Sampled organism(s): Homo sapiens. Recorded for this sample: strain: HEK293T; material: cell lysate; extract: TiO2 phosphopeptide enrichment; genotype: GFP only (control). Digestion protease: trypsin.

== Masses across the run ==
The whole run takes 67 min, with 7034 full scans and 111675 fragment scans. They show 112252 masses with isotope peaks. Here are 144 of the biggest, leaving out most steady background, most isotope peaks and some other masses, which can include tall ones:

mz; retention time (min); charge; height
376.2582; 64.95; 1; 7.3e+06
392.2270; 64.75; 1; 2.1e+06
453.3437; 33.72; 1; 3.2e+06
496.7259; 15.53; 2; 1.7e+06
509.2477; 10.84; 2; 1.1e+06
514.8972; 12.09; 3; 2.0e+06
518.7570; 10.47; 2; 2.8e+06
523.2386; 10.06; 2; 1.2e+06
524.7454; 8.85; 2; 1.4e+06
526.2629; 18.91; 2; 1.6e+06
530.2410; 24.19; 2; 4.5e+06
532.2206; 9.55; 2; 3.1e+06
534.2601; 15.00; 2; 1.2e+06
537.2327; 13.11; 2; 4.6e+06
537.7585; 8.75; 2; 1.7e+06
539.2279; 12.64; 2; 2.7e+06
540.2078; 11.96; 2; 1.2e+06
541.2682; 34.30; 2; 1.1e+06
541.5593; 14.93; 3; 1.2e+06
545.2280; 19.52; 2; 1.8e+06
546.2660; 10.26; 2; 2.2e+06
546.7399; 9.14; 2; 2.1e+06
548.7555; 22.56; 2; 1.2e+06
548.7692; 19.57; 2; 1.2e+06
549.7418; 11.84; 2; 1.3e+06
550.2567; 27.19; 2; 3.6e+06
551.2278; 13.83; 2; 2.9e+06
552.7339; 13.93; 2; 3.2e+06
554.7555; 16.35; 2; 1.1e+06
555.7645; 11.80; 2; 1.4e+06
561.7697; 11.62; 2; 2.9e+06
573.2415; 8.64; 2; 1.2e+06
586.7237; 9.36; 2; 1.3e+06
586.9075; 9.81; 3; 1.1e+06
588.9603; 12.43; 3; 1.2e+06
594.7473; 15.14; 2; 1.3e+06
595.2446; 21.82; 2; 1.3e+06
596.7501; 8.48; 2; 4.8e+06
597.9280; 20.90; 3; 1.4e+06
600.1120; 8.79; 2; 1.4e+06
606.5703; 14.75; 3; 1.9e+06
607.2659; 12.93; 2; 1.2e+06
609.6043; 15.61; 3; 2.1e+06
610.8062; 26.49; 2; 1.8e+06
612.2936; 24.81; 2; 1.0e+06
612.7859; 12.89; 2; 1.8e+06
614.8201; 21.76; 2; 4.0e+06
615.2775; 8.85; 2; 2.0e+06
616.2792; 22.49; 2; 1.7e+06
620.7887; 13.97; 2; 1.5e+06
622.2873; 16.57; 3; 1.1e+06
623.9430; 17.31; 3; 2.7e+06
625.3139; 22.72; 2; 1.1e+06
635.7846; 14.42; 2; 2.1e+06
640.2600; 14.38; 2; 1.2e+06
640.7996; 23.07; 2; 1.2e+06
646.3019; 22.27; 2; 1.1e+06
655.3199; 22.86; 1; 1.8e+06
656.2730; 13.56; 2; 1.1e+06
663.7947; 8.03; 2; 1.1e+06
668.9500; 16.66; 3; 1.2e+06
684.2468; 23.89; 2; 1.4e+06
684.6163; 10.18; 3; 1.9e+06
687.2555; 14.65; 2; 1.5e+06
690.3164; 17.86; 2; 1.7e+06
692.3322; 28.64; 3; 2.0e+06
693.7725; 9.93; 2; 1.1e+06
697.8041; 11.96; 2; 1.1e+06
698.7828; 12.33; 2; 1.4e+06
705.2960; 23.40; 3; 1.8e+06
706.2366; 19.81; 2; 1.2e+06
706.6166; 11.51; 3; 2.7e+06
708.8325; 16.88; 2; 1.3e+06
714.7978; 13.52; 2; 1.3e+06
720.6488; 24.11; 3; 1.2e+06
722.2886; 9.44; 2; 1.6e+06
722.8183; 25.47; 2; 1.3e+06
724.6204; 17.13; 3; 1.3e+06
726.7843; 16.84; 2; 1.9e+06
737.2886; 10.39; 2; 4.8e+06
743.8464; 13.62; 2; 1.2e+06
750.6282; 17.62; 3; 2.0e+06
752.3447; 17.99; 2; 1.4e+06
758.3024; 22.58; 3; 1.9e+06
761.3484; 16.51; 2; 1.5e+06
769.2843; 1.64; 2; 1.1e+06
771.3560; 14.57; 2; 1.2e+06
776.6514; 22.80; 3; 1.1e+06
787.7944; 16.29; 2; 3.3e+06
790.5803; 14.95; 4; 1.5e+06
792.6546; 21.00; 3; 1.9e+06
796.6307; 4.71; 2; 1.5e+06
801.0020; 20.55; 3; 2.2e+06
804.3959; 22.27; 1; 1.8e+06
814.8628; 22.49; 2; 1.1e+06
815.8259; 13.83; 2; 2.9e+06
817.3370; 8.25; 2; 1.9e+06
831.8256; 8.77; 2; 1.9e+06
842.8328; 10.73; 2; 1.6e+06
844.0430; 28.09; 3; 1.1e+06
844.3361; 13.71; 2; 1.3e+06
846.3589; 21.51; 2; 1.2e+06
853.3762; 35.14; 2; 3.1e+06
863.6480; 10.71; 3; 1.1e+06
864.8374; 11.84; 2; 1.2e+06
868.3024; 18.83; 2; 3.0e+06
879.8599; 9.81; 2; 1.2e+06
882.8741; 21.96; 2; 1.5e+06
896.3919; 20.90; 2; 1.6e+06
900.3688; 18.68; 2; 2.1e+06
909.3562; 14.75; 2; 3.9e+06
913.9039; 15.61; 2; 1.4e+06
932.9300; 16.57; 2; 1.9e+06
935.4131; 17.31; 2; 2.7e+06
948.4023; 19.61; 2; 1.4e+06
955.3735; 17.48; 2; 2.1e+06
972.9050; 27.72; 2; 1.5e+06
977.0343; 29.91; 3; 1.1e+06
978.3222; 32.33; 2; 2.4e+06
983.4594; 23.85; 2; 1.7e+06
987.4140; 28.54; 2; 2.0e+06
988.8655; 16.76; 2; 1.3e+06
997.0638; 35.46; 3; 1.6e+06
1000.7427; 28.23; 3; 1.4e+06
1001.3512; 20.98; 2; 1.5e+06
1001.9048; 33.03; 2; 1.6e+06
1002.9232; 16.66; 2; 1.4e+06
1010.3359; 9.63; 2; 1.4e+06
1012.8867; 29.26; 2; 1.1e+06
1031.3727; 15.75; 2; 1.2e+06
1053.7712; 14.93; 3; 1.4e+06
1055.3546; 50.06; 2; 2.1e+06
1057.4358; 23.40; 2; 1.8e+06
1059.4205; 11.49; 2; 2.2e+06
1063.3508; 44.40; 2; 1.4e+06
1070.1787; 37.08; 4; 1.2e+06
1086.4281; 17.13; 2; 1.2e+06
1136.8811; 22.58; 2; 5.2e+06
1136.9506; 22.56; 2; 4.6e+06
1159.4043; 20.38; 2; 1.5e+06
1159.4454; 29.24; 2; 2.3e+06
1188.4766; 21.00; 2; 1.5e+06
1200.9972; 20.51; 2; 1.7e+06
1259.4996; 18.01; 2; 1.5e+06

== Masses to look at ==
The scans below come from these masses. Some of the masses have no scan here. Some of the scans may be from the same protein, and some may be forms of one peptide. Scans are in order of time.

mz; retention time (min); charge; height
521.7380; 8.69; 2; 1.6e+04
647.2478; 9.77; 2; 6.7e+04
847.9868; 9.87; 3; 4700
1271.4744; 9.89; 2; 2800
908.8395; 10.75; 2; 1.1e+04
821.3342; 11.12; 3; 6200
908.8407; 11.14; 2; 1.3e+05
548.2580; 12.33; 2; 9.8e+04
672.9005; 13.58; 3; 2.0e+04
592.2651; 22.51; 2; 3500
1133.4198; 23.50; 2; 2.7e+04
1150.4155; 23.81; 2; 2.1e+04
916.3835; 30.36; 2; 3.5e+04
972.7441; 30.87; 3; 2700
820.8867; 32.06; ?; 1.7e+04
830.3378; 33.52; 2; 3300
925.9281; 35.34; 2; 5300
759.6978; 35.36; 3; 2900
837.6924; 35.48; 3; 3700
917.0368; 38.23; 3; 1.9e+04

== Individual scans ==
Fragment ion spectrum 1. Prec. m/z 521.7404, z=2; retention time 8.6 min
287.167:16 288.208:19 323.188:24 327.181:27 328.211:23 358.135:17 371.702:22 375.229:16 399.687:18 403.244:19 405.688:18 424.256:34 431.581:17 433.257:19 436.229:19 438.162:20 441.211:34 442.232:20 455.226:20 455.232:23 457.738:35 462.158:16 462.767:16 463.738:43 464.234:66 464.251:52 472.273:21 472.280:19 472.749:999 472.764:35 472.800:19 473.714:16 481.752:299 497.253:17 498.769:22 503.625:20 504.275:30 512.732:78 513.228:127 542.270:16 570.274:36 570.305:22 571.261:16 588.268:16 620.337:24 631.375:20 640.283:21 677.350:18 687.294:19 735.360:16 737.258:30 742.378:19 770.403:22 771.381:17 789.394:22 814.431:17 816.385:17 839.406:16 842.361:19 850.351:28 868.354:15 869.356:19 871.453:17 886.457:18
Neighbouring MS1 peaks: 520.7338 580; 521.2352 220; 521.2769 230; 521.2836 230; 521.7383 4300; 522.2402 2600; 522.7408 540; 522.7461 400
Rank 1: RTNS[Phospho]ESLR
Estimated confidence: 65%
Competing matches: RT[Phospho]NSESLR (25%)
These differ only in where the modification sits.
Source protein: Zinc finger protein 507 (ZNF507, Q8TCN5)
Annotated peaks (top candidate):
m/z 472.749: p-98(2+)
m/z 513.228: p-17(2+)
m/z 512.732: p-18(2+)
m/z 570.274: b5-98
m/z 504.275: y4
m/z 737.258: b6-18
m/z 850.351: b7-18
m/z 869.356: y7-17
m/z 288.208: y2
m/z 375.229: y3
m/z 868.354: b7

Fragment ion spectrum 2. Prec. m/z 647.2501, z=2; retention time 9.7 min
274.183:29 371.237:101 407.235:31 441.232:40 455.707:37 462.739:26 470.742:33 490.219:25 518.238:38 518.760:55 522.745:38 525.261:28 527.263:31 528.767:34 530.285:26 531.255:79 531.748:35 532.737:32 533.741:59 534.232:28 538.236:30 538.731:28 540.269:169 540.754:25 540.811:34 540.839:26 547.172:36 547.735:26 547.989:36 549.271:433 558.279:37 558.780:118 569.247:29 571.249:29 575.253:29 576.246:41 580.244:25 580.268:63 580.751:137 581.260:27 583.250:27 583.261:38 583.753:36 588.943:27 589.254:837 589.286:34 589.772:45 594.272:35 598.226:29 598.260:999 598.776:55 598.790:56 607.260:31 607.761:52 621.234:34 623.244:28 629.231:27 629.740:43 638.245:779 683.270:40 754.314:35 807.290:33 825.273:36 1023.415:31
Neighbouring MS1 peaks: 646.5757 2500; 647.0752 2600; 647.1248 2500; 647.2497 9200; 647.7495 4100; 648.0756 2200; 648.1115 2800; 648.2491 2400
Rank 1: ESS[Phospho]RDTS[Phospho]PVR
Estimated confidence: 80%
Competing matches: ES[Phospho]SRDTS[Phospho]PVR (15%)
These differ only in where the modification sits.
Source protein: CLIP-associating protein 2 (CLASP2, O75122)
Annotated peaks (top candidate):
m/z 598.260: p-98(2+)
m/z 638.245: p-18(2+)
m/z 371.237: y3
m/z 533.741: y9-98(2+)
m/z 455.707: y7(2+)
m/z 825.273: b7-98
m/z 754.314: y6
m/z 538.236: y4
m/z 274.183: y2
m/z 490.219: y8-98(2+)

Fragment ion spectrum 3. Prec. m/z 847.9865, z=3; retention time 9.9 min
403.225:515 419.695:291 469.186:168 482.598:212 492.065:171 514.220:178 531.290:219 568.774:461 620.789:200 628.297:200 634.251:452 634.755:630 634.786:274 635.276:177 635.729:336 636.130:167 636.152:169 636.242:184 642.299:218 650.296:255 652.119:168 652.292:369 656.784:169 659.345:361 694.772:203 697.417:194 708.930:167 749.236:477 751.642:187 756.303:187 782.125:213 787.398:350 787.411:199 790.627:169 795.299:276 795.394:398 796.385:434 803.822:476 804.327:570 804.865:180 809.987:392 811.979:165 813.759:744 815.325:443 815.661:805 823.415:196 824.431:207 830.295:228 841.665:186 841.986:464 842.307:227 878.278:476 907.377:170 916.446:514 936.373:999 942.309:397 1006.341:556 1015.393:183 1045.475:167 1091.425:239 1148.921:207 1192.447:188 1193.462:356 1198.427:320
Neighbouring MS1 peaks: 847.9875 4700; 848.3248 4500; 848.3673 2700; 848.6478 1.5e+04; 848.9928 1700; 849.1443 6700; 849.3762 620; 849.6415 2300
Rank 1: SASN[Deamidated]GS[Phospho]KT[Phospho]DTEEEEEQQQQQK
Estimated confidence: 90%
Competing matches: none found
Source protein: Transcription factor 20 (TCF20, Q9UGU0)
Annotated peaks:
m/z 815.661: p-98(3+) M+1
m/z 813.759: b14(2+)
m/z 1006.341: b17(2+)
m/z 403.225: y3
m/z 916.446: y7
m/z 749.236: b13(2+)
m/z 878.278: b15(2+)
m/z 841.986: p-18(3+)
m/z 815.325: p-98(3+)
m/z 942.309: b16(2+)
m/z 652.292: y10(2+)
m/z 659.345: y5
m/z 635.729: b12-98(2+)
m/z 1198.427: b20(2+)
m/z 795.299: y19(3+)
m/z 1091.425: y17(2+)
m/z 842.307: p-17(3+)
m/z 531.290: y4
m/z 1148.921: y18(2+)
m/z 787.411: y6
m/z 1192.447: y19(2+)
m/z 1045.475: y8

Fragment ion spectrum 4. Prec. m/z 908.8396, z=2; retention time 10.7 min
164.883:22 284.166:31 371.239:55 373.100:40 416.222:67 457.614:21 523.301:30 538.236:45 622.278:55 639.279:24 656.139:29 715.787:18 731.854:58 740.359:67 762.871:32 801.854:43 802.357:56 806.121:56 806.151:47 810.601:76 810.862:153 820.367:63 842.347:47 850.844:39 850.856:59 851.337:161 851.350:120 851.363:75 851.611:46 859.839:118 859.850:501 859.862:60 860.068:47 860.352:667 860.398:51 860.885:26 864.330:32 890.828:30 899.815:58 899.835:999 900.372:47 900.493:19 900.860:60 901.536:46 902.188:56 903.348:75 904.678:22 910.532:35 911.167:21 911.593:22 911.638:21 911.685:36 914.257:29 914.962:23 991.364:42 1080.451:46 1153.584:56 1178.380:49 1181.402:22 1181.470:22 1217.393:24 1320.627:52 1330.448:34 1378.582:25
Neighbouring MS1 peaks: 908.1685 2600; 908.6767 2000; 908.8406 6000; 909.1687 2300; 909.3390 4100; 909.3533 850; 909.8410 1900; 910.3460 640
Rank 1: unidentified

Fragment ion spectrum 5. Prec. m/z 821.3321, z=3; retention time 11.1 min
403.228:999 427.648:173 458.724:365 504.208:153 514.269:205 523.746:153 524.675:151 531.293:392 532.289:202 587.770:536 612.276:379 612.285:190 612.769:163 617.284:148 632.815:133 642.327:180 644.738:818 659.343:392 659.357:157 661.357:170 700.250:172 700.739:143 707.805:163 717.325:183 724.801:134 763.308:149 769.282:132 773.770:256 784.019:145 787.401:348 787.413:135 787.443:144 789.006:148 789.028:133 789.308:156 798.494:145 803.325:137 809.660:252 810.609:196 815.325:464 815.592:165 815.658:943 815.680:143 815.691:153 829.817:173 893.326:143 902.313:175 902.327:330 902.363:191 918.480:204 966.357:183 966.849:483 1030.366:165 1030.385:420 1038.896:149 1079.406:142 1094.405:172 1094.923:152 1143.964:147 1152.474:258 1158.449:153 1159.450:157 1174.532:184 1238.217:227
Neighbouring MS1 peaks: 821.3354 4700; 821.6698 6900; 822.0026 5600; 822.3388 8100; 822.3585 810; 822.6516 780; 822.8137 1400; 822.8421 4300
Against scan 3, this peptide measures about 79.96 Da lighter. Shared peaks include that scan's y3, y4, y5 and y6. Shifted by that mass, divided by the ion's charge: scan 3's b14(2+) to 773.770, b16(2+) to 902.327, b17(2+) to 966.357, b20(2+) to 1158.449, y19(2+) to 1152.474.
Rank 1: SASN[Deamidated]GSKT[Phospho]DTEEEEEQQQQQK
Estimated confidence: 60%
Competing matches: another sequence or form (40%)
Source protein: Transcription factor 20 (TCF20, Q9UGU0), if the peptide is right
Annotated peaks:
m/z 403.228: y3
m/z 815.658: p-17(3+)
m/z 644.738: b12(2+)
m/z 587.770: y9(2+)
m/z 815.325: p-18(3+)
m/z 1030.385: b18(2+)
m/z 531.293: y4
m/z 659.343: y5
m/z 458.724: y7(2+)
m/z 787.401: y6
m/z 902.327: b16(2+)
m/z 1152.474: y19(2+)
m/z 773.770: b14(2+)
m/z 514.269: y4-17
m/z 1174.532: y9
m/z 966.357: b17(2+)
m/z 642.327: y5-17
m/z 700.250: b13-18(2+)
m/z 1094.405: b19(2+)
m/z 1030.366: b10
m/z 707.805: y11-18(2+)
m/z 789.308: b15-98(2+)
m/z 1158.449: b20(2+)
m/z 1143.964: y19-17(2+)
m/z 700.739: b13-17(2+)
m/z 893.326: b16-18(2+)

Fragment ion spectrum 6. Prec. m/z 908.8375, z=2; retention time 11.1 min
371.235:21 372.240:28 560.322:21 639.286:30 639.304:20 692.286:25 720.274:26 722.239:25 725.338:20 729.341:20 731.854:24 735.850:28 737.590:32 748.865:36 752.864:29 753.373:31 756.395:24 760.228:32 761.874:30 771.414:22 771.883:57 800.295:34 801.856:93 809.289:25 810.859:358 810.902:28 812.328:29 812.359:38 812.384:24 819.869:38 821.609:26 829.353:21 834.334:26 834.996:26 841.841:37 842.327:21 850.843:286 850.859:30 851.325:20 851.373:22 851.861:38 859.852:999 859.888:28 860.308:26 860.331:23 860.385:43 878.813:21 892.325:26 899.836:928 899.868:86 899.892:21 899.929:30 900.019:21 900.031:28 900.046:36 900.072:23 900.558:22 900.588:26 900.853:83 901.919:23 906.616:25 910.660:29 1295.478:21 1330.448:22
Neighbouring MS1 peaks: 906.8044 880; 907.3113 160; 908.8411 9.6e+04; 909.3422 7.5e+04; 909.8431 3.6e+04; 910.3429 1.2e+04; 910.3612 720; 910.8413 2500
Rank 1: EAS[Phospho]RES[Phospho]SRDTS[Phospho]PVR
Estimated confidence: 20%
Competing matches: EAS[Phospho]RESS[Phospho]RDTS[Phospho]PVR (15%); EASRES[Phospho]S[Phospho]RDTS[Phospho]PVR (5%); another sequence or form (60%)
These differ only in where the modification sits.
Source protein: CLIP-associating protein 2 (CLASP2, O75122), if the peptide is right
Annotated peaks (top candidate):
m/z 859.852: p-98(2+)
m/z 899.836: p-18(2+)
m/z 800.295: y12-17(2+)
m/z 639.286: y5
m/z 809.289: b7-98
m/z 722.239: b6-98
m/z 371.235: y3

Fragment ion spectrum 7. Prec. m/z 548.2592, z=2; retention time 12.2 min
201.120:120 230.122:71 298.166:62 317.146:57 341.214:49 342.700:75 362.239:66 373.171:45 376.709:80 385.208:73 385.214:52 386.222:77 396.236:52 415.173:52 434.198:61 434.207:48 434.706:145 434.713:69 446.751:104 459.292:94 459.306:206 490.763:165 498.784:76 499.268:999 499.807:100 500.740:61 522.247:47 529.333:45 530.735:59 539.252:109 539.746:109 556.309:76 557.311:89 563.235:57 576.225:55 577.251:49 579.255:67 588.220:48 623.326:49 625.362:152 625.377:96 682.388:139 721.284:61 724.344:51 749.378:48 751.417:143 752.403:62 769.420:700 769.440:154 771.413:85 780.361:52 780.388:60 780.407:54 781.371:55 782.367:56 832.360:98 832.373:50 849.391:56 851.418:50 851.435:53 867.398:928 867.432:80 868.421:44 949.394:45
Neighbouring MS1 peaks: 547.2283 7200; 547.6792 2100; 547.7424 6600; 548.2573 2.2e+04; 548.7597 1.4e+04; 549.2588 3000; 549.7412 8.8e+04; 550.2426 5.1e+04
Rank 1: DISGPS[Phospho]PSKK
Estimated confidence: 90%
Competing matches: DISGPSPS[Phospho]KK (5%)
These differ only in where the modification sits.
Source protein: Methylthioribulose-1-phosphate dehydratase (APIP, Q96GX9)
Annotated peaks (top candidate):
m/z 499.268: p-98(2+)
m/z 867.398: y8
m/z 769.420: y8-98
m/z 625.362: y6-98
m/z 682.388: y7-98
m/z 201.120: a2
m/z 539.252: p-18(2+)
m/z 539.746: p-17(2+)
m/z 459.292: y4
m/z 362.239: y3
m/z 434.198: y8(2+)
m/z 849.391: y8-18
m/z 780.361: y7
m/z 385.214: y8-98(2+)
m/z 851.418: b9-98
m/z 373.171: b4
m/z 949.394: b9

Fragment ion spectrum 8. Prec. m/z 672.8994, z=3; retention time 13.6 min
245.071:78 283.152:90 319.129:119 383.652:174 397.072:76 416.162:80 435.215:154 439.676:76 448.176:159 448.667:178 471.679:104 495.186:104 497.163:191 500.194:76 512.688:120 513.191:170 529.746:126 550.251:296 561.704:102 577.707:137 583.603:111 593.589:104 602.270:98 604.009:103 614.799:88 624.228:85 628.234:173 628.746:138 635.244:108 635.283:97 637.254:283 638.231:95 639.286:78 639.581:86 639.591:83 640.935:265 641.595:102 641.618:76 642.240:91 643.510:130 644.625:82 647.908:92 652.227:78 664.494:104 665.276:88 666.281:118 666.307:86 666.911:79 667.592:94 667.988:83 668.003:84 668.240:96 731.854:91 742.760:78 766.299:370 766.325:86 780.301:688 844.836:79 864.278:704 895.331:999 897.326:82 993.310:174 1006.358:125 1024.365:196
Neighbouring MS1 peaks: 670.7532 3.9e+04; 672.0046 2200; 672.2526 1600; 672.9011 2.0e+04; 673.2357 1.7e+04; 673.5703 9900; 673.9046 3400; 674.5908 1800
Rank 1: HS[Phospho]LDSDEEEDDDDGGSSK
Estimated confidence: 60%
Competing matches: HSLDS[Phospho]DEEEDDDDGGSSK (40%)
These differ only in where the modification sits.
Source protein: CD2 antigen cytoplasmic tail-binding protein 2 (CD2BP2, O95400)
Annotated peaks (top candidate):
m/z 895.331: y9
m/z 864.278: b7
m/z 780.301: y8
m/z 766.299: b7-98
m/z 550.251: y6
m/z 637.254: b6-98
m/z 1024.365: y10
m/z 497.163: b8(2+)
m/z 993.310: b8
m/z 383.652: b7-98(2+)
m/z 448.176: y9(2+)
m/z 435.215: y5
m/z 1006.358: y10-18
m/z 512.688: y10(2+)
m/z 319.129: b6-98(2+)
m/z 665.276: y7
m/z 742.760: y14(2+)

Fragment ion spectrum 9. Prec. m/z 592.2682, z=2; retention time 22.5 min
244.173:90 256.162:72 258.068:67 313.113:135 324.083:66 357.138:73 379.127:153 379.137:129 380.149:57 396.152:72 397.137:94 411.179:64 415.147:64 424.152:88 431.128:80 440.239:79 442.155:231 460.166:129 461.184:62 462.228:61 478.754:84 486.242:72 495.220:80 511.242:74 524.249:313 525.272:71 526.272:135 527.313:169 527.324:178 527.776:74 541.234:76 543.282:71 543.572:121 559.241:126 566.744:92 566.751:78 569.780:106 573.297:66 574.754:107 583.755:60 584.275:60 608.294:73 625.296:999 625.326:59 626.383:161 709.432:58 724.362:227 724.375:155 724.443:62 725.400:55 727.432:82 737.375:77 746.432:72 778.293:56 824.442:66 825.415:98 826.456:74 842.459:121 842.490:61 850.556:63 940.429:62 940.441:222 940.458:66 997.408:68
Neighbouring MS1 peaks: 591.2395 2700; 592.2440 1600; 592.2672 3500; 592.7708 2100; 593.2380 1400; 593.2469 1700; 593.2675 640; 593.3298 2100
Rank 1: ENDTVTIS[Phospho]PK
Estimated confidence: 98%
Competing matches: none found
Source protein: Transcription factor 20 (TCF20, Q9UGU0)
Annotated peaks:
m/z 625.296: y5
m/z 524.249: y4
m/z 442.155: b4-18
m/z 724.362: y6
m/z 940.441: y8
m/z 527.313: y5-98
m/z 626.383: y6-98
m/z 460.166: b4
m/z 559.241: b5
m/z 842.459: y8-98
m/z 825.415: y7
m/z 478.754: y9-98(2+)
m/z 727.432: y7-98
m/z 541.234: b5-18
m/z 543.282: p-98(2+)
m/z 583.755: p-17(2+)

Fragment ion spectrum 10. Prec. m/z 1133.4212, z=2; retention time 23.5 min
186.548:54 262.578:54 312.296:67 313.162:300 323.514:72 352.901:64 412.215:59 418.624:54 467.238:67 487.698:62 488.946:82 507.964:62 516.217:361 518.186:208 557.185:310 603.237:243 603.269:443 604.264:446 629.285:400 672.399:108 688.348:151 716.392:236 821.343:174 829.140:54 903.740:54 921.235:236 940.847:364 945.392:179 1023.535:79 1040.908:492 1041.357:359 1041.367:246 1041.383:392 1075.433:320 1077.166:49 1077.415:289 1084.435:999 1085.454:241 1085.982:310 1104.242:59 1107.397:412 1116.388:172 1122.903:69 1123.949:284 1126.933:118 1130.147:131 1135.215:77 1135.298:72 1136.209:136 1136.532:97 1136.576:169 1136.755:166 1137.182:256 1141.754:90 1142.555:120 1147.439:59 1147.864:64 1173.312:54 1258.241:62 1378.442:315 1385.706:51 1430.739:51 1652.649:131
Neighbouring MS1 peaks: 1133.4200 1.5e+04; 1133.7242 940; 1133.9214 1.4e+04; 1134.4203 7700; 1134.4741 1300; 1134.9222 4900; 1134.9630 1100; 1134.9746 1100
Rank 1: SPMAESLDGGC[Carbamidomethyl]SSS[Phospho]SEDQGER
Estimated confidence: 30%
Competing matches: SPMAESLDGGC[Carbamidomethyl]SS[Phospho]SSEDQGER (30%); SPMAESLDGGC[Carbamidomethyl]SSSS[Phospho]EDQGER (15%); SPMAESLDGGC[Carbamidomethyl]S[Phospho]SSSEDQGER (10%)
These differ only in where the modification sits.
Source protein: Transcription factor 20 (TCF20, Q9UGU0)
Annotated peaks (top candidate):
m/z 1084.435: p-98(2+)
m/z 1040.908: y20-98(2+)
m/z 604.264: y5
m/z 1378.442: y12
m/z 1041.367: y19(2+)
m/z 603.237: b6
m/z 945.392: b10
m/z 1652.649: y16-98

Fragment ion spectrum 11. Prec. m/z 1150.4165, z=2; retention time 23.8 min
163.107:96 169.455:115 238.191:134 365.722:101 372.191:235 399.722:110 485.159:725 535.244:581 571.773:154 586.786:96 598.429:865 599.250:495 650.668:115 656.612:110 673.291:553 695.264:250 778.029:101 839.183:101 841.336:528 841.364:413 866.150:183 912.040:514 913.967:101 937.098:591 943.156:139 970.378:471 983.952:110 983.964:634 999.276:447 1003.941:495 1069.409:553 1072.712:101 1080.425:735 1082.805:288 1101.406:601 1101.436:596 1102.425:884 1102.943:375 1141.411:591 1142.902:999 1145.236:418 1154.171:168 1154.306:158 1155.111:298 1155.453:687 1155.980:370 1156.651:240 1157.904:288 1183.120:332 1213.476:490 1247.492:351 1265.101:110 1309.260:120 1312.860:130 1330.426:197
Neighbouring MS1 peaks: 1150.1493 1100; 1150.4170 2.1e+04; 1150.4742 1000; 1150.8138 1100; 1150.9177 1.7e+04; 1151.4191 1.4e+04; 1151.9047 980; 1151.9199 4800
Rank 1: GSDSS[Phospho]LSGNSDGGEEFC[Carbamidomethyl]EEEK
Estimated confidence: 20%
Competing matches: GSDSSLS[Phospho]GNSDGGEEFC[Carbamidomethyl]EEEK (20%); GSDS[Phospho]SLSGNSDGGEEFC[Carbamidomethyl]EEEK (10%); GS[Phospho]DSSLSGNSDGGEEFC[Carbamidomethyl]EEEK (5%); another sequence or form (45%)
These differ only in where the modification sits.
Source protein: Serum response factor-binding protein 1 (SRFBP1, Q8NEF9), if the peptide is right
Annotated peaks (top candidate):
m/z 1101.436: p-98(2+)
m/z 1141.411: p-18(2+)
m/z 673.291: b8-98
m/z 841.336: y6
m/z 1213.476: y10
m/z 970.378: y7
m/z 1330.426: b14

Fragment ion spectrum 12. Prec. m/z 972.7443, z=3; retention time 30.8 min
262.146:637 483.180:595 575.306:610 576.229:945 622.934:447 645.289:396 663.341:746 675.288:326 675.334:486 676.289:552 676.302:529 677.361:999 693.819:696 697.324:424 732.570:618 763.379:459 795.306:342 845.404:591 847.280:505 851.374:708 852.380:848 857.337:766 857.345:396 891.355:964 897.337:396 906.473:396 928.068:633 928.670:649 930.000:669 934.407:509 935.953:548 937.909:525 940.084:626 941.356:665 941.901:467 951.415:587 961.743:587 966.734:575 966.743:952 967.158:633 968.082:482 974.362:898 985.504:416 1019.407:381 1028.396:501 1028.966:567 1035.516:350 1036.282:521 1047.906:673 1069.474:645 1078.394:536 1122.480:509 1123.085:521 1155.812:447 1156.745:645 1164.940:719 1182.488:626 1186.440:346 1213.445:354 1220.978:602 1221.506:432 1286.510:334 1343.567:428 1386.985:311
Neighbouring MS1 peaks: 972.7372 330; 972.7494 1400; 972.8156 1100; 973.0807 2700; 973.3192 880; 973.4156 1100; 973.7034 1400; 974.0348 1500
Rank 1: SQSSEGVSS[Phospho]LSSS[Phospho]PSNSLETQSQSLSR
Estimated confidence: 15%
Competing matches: SQSSEGVSSLS[Phospho]SS[Phospho]PSNSLETQSQSLSR (10%); SQSSEGVSSLSSS[Phospho]PSNS[Phospho]LETQSQSLSR (10%); SQSSEGVS[Phospho]SLSSS[Phospho]PSNSLETQSQSLSR (10%); another sequence or form (55%)
These differ only in where the modification sits.
Source protein: Ubiquitin conjugation factor E4 B (UBE4B, O95155), if the peptide is right
Annotated peaks (top candidate):
m/z 677.361: y6
m/z 966.743: p-18(3+)
m/z 576.229: b6
m/z 262.146: y2
m/z 940.084: p-98(3+)
m/z 845.404: y16-98(2+)
m/z 1028.966: y19-98(2+)
m/z 937.909: y17(2+)
m/z 675.334: y12(2+)
m/z 906.473: y8
m/z 1035.516: y9
m/z 675.288: b7

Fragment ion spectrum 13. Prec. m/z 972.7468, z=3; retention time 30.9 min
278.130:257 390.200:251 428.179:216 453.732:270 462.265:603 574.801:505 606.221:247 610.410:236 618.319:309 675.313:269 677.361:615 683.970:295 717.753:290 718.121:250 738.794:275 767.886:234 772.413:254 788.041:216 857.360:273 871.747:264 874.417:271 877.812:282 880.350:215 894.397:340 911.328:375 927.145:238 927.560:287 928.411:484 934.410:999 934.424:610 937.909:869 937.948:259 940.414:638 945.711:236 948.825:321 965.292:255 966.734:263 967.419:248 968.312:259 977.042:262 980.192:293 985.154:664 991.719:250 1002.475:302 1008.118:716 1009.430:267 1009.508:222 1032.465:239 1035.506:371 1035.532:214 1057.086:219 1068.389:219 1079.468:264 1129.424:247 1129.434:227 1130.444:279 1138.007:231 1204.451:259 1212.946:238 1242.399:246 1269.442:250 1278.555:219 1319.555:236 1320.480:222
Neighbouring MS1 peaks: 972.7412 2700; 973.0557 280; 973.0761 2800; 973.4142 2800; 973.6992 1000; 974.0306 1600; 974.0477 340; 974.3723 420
Rank 1: S[Phospho]QSSEGVSSLSSS[Phospho]PSNSLETQSQSLSR
Estimated confidence: 10%
Competing matches: SQSS[Phospho]EGVSSLSSS[Phospho]PSNSLETQSQSLSR (10%); S[Phospho]QSSEGVSSLSSSPSNS[Phospho]LETQSQSLSR (5%); SQS[Phospho]SEGVSSLSSS[Phospho]PSNSLETQSQSLSR (5%); another sequence or form (70%)
These differ only in where the modification sits.
Source protein: Ubiquitin conjugation factor E4 B (UBE4B, O95155), if the peptide is right
Annotated peaks (top candidate):
m/z 937.909: y17(2+)
m/z 677.361: y6
m/z 462.265: y4
m/z 574.801: y10(2+)
m/z 911.328: b9-18
m/z 1035.506: y9
m/z 894.397: y16(2+)
m/z 618.319: y11(2+)
m/z 1130.444: b11 M+1
m/z 453.732: y8(2+)
m/z 966.734: p-18(3+)
m/z 1129.434: b11

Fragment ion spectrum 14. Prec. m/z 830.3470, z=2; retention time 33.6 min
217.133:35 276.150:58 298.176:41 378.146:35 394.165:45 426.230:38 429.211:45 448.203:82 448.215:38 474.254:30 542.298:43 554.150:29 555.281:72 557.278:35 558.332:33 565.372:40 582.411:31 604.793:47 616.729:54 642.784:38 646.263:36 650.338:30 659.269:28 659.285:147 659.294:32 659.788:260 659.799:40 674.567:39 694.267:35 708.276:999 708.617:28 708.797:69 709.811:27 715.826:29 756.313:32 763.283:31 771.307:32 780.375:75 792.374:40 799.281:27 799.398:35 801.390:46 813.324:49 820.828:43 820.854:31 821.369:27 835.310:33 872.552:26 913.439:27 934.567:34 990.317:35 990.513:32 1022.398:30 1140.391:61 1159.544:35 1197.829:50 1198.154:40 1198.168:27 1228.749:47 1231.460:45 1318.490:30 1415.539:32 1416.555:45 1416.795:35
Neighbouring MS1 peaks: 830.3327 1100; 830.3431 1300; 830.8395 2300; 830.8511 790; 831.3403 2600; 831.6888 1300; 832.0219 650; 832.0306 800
Rank 1: MLPSLQES[Phospho]MDGDEK
Estimated confidence: 90%
Competing matches: none found
Source protein: Protein Njmu-R1 (C17orf75, Q9HAS0)
Annotated peaks:
m/z 708.276: y12(2+)
m/z 659.285: y12-98(2+)
m/z 448.203: y4
m/z 555.281: internal PSLQE
m/z 429.211: b4
m/z 1231.460: y10
m/z 542.298: b5
m/z 298.176: internal LPS
m/z 694.267: y6
m/z 799.398: b7
m/z 217.133: a2
m/z 990.317: y8
m/z 756.313: y13-17(2+)
m/z 1415.539: y12
m/z 763.283: y7-98
m/z 1318.490: y11
m/z 715.826: y13-98(2+)

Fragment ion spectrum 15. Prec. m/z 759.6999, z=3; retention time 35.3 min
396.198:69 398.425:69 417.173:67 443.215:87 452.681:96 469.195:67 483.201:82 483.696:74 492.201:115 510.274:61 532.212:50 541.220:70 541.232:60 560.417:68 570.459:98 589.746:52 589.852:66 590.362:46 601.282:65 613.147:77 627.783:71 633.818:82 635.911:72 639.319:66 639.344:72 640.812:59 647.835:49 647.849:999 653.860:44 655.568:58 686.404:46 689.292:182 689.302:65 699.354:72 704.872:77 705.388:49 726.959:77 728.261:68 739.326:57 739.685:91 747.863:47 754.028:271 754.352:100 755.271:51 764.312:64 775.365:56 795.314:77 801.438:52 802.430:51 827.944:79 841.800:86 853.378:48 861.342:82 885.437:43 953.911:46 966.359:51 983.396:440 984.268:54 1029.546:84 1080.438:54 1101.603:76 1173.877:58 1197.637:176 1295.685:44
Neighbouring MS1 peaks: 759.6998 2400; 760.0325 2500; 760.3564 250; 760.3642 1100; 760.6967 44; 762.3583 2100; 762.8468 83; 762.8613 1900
Rank 1: RVNS[Phospho]ASSSNPPAEVDPDTILK
Estimated confidence: 50%
Competing matches: RVNSAS[Phospho]SSNPPAEVDPDTILK (20%); RVNSASS[Phospho]SNPPAEVDPDTILK (15%)
These differ only in where the modification sits.
Source protein: Polymerase delta-interacting protein 3 (POLDIP3, Q9BY77)
Annotated peaks (top candidate):
m/z 647.849: y12(2+)
m/z 983.396: b9
m/z 754.028: p-17(3+)
m/z 689.292: b13(2+)
m/z 1197.637: y11
m/z 492.201: b9(2+)
m/z 443.215: b9-98(2+)
m/z 1029.546: y9
m/z 483.201: b9-18(2+)
m/z 704.872: y13(2+)
m/z 764.312: b7-18
m/z 510.274: b5-98
m/z 1080.438: b10
m/z 801.438: y7
m/z 966.359: b9-17
m/z 532.212: b10-17(2+)
m/z 686.404: y6

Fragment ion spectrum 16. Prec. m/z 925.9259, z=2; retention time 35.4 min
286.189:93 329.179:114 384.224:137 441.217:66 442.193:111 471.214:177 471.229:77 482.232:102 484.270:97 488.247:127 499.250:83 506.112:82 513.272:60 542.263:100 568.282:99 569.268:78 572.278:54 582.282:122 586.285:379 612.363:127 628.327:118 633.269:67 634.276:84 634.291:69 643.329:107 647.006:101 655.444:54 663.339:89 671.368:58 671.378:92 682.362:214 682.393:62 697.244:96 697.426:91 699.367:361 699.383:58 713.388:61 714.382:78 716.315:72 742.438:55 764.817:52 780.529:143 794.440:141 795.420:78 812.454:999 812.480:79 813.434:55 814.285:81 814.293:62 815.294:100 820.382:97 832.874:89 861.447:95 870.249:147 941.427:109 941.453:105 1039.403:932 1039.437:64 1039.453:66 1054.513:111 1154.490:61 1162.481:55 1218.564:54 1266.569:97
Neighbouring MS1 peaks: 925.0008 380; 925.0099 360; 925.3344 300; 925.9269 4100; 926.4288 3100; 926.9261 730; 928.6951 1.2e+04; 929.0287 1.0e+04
Rank 1: SVAAEGALLPQT[Phospho]PPS[Phospho]PR
Estimated confidence: 90%
Competing matches: none found
Source protein: Ras-specific guanine nucleotide-releasing factor RalGPS2 (RALGPS2, Q86X27)
Annotated peaks:
m/z 812.454: b9
m/z 1039.403: y8
m/z 586.285: b7
m/z 699.367: b8
m/z 471.214: y8-98(2+)
m/z 794.440: b9-18
m/z 329.179: b4
m/z 1054.513: y9-98
m/z 941.427: y8-98
m/z 568.282: b7-18
m/z 832.874: y15(2+)
m/z 716.315: y6-98
m/z 633.269: y5
m/z 814.293: y6
m/z 671.368: a8
m/z 1218.564: b12

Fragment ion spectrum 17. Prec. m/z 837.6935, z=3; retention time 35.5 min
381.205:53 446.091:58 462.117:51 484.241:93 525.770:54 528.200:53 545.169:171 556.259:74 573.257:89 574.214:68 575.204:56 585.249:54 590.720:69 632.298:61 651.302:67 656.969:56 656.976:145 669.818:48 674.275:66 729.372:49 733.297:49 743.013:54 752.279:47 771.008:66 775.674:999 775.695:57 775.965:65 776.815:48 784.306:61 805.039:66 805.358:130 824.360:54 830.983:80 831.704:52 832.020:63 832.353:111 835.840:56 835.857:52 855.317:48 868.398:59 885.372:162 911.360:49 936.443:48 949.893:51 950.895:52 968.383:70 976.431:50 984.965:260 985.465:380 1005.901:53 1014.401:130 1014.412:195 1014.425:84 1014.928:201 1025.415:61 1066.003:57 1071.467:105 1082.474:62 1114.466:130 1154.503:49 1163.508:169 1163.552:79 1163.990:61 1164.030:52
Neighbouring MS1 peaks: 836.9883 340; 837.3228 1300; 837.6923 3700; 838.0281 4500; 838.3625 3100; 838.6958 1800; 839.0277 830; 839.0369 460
Rank 1: DAPSLEEVEGHVADGS[Phospho]ATEMGTTK
Estimated confidence: 40%
Competing matches: DAPSLEEVEGHVADGSAT[Phospho]EMGTTK (30%); DAPSLEEVEGHVADGSATEMGT[Phospho]TK (10%); DAPSLEEVEGHVADGSATEMGTT[Phospho]K (5%)
These differ only in where the modification sits.
Source protein: Condensin complex subunit 2 (NCAPH, Q15003)
Annotated peaks (top candidate):
m/z 1014.412: y19(2+)
m/z 885.372: y17(2+)
m/z 1114.466: y21(2+)
m/z 832.353: p-17(3+) M+1
m/z 484.241: b5
m/z 674.275: y13(2+)
m/z 805.039: p-98(3+)
m/z 832.020: p-17(3+)
m/z 632.298: b12(2+)
m/z 835.840: y16(2+)
m/z 1005.901: y19-17(2+)
m/z 949.893: y18(2+)
m/z 1154.503: y22-17(2+)

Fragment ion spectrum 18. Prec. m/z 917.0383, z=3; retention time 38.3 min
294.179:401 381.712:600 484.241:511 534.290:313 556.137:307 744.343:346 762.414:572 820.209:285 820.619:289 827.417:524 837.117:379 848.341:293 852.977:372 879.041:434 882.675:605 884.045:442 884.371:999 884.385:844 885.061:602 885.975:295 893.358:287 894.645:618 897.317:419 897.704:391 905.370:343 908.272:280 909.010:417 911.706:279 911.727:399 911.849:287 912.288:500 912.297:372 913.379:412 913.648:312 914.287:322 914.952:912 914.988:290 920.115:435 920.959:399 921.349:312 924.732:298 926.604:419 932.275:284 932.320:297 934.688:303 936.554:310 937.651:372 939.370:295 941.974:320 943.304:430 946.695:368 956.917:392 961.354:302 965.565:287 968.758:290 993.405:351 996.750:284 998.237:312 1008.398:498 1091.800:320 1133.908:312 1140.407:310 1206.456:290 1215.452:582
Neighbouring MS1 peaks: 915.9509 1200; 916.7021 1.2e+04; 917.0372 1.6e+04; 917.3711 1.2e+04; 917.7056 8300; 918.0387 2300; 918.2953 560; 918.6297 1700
Rank 1: no peptide assigned

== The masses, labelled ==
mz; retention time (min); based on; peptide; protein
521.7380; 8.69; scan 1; RTNS[Phospho]ESLR (site uncertain); ZNF507
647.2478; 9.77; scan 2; ESS[Phospho]RDTS[Phospho]PVR (site uncertain); CLASP2
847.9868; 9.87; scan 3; SASN[Deamidated]GS[Phospho]KT[Phospho]DTEEEEEQQQQQK; TCF20
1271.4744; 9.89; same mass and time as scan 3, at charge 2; SASN[Deamidated]GS[Phospho]KT[Phospho]DTEEEEEQQQQQK; TCF20
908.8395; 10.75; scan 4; no label; -
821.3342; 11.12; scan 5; SASN[Deamidated]GSKT[Phospho]DTEEEEEQQQQQK (uncertain); TCF20, if the peptide is right
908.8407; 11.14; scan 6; EAS[Phospho]RES[Phospho]SRDTS[Phospho]PVR (only a guess); CLASP2, if the peptide is right
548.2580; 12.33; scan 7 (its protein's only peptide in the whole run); DISGPS[Phospho]PSKK (site uncertain); APIP (rests on one peptide)
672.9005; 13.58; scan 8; HS[Phospho]LDSDEEEDDDDGGSSK (site uncertain); CD2BP2
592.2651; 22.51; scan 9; ENDTVTIS[Phospho]PK; TCF20
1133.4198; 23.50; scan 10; SPMAESLDGGC[Carbamidomethyl]SSS[Phospho]SEDQGER (site uncertain); TCF20
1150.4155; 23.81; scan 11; GSDSS[Phospho]LSGNSDGGEEFC[Carbamidomethyl]EEEK (only a guess); SRFBP1, if the peptide is right
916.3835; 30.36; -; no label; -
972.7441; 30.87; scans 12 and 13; SQSSEGVSS[Phospho]LSSS[Phospho]PSNSLETQSQSLSR (only a guess); UBE4B, if the peptide is right
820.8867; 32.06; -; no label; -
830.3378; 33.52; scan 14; MLPSLQES[Phospho]MDGDEK; C17orf75
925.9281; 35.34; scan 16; SVAAEGALLPQT[Phospho]PPS[Phospho]PR; RALGPS2
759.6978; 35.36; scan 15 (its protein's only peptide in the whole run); RVNS[Phospho]ASSSNPPAEVDPDTILK (site uncertain); POLDIP3 (rests on one peptide)
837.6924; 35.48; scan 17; DAPSLEEVEGHVADGS[Phospho]ATEMGTTK (site uncertain); NCAPH
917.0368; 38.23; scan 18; no label; -

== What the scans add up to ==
- Scans 3, 9 and 10: 3 peptides of Transcription factor 20 (TCF20, Q9UGU0). These scans cover residues 513-533, 1515-1524 and 1755-1775 of its 1960 residues. Scan 5 may belong here too.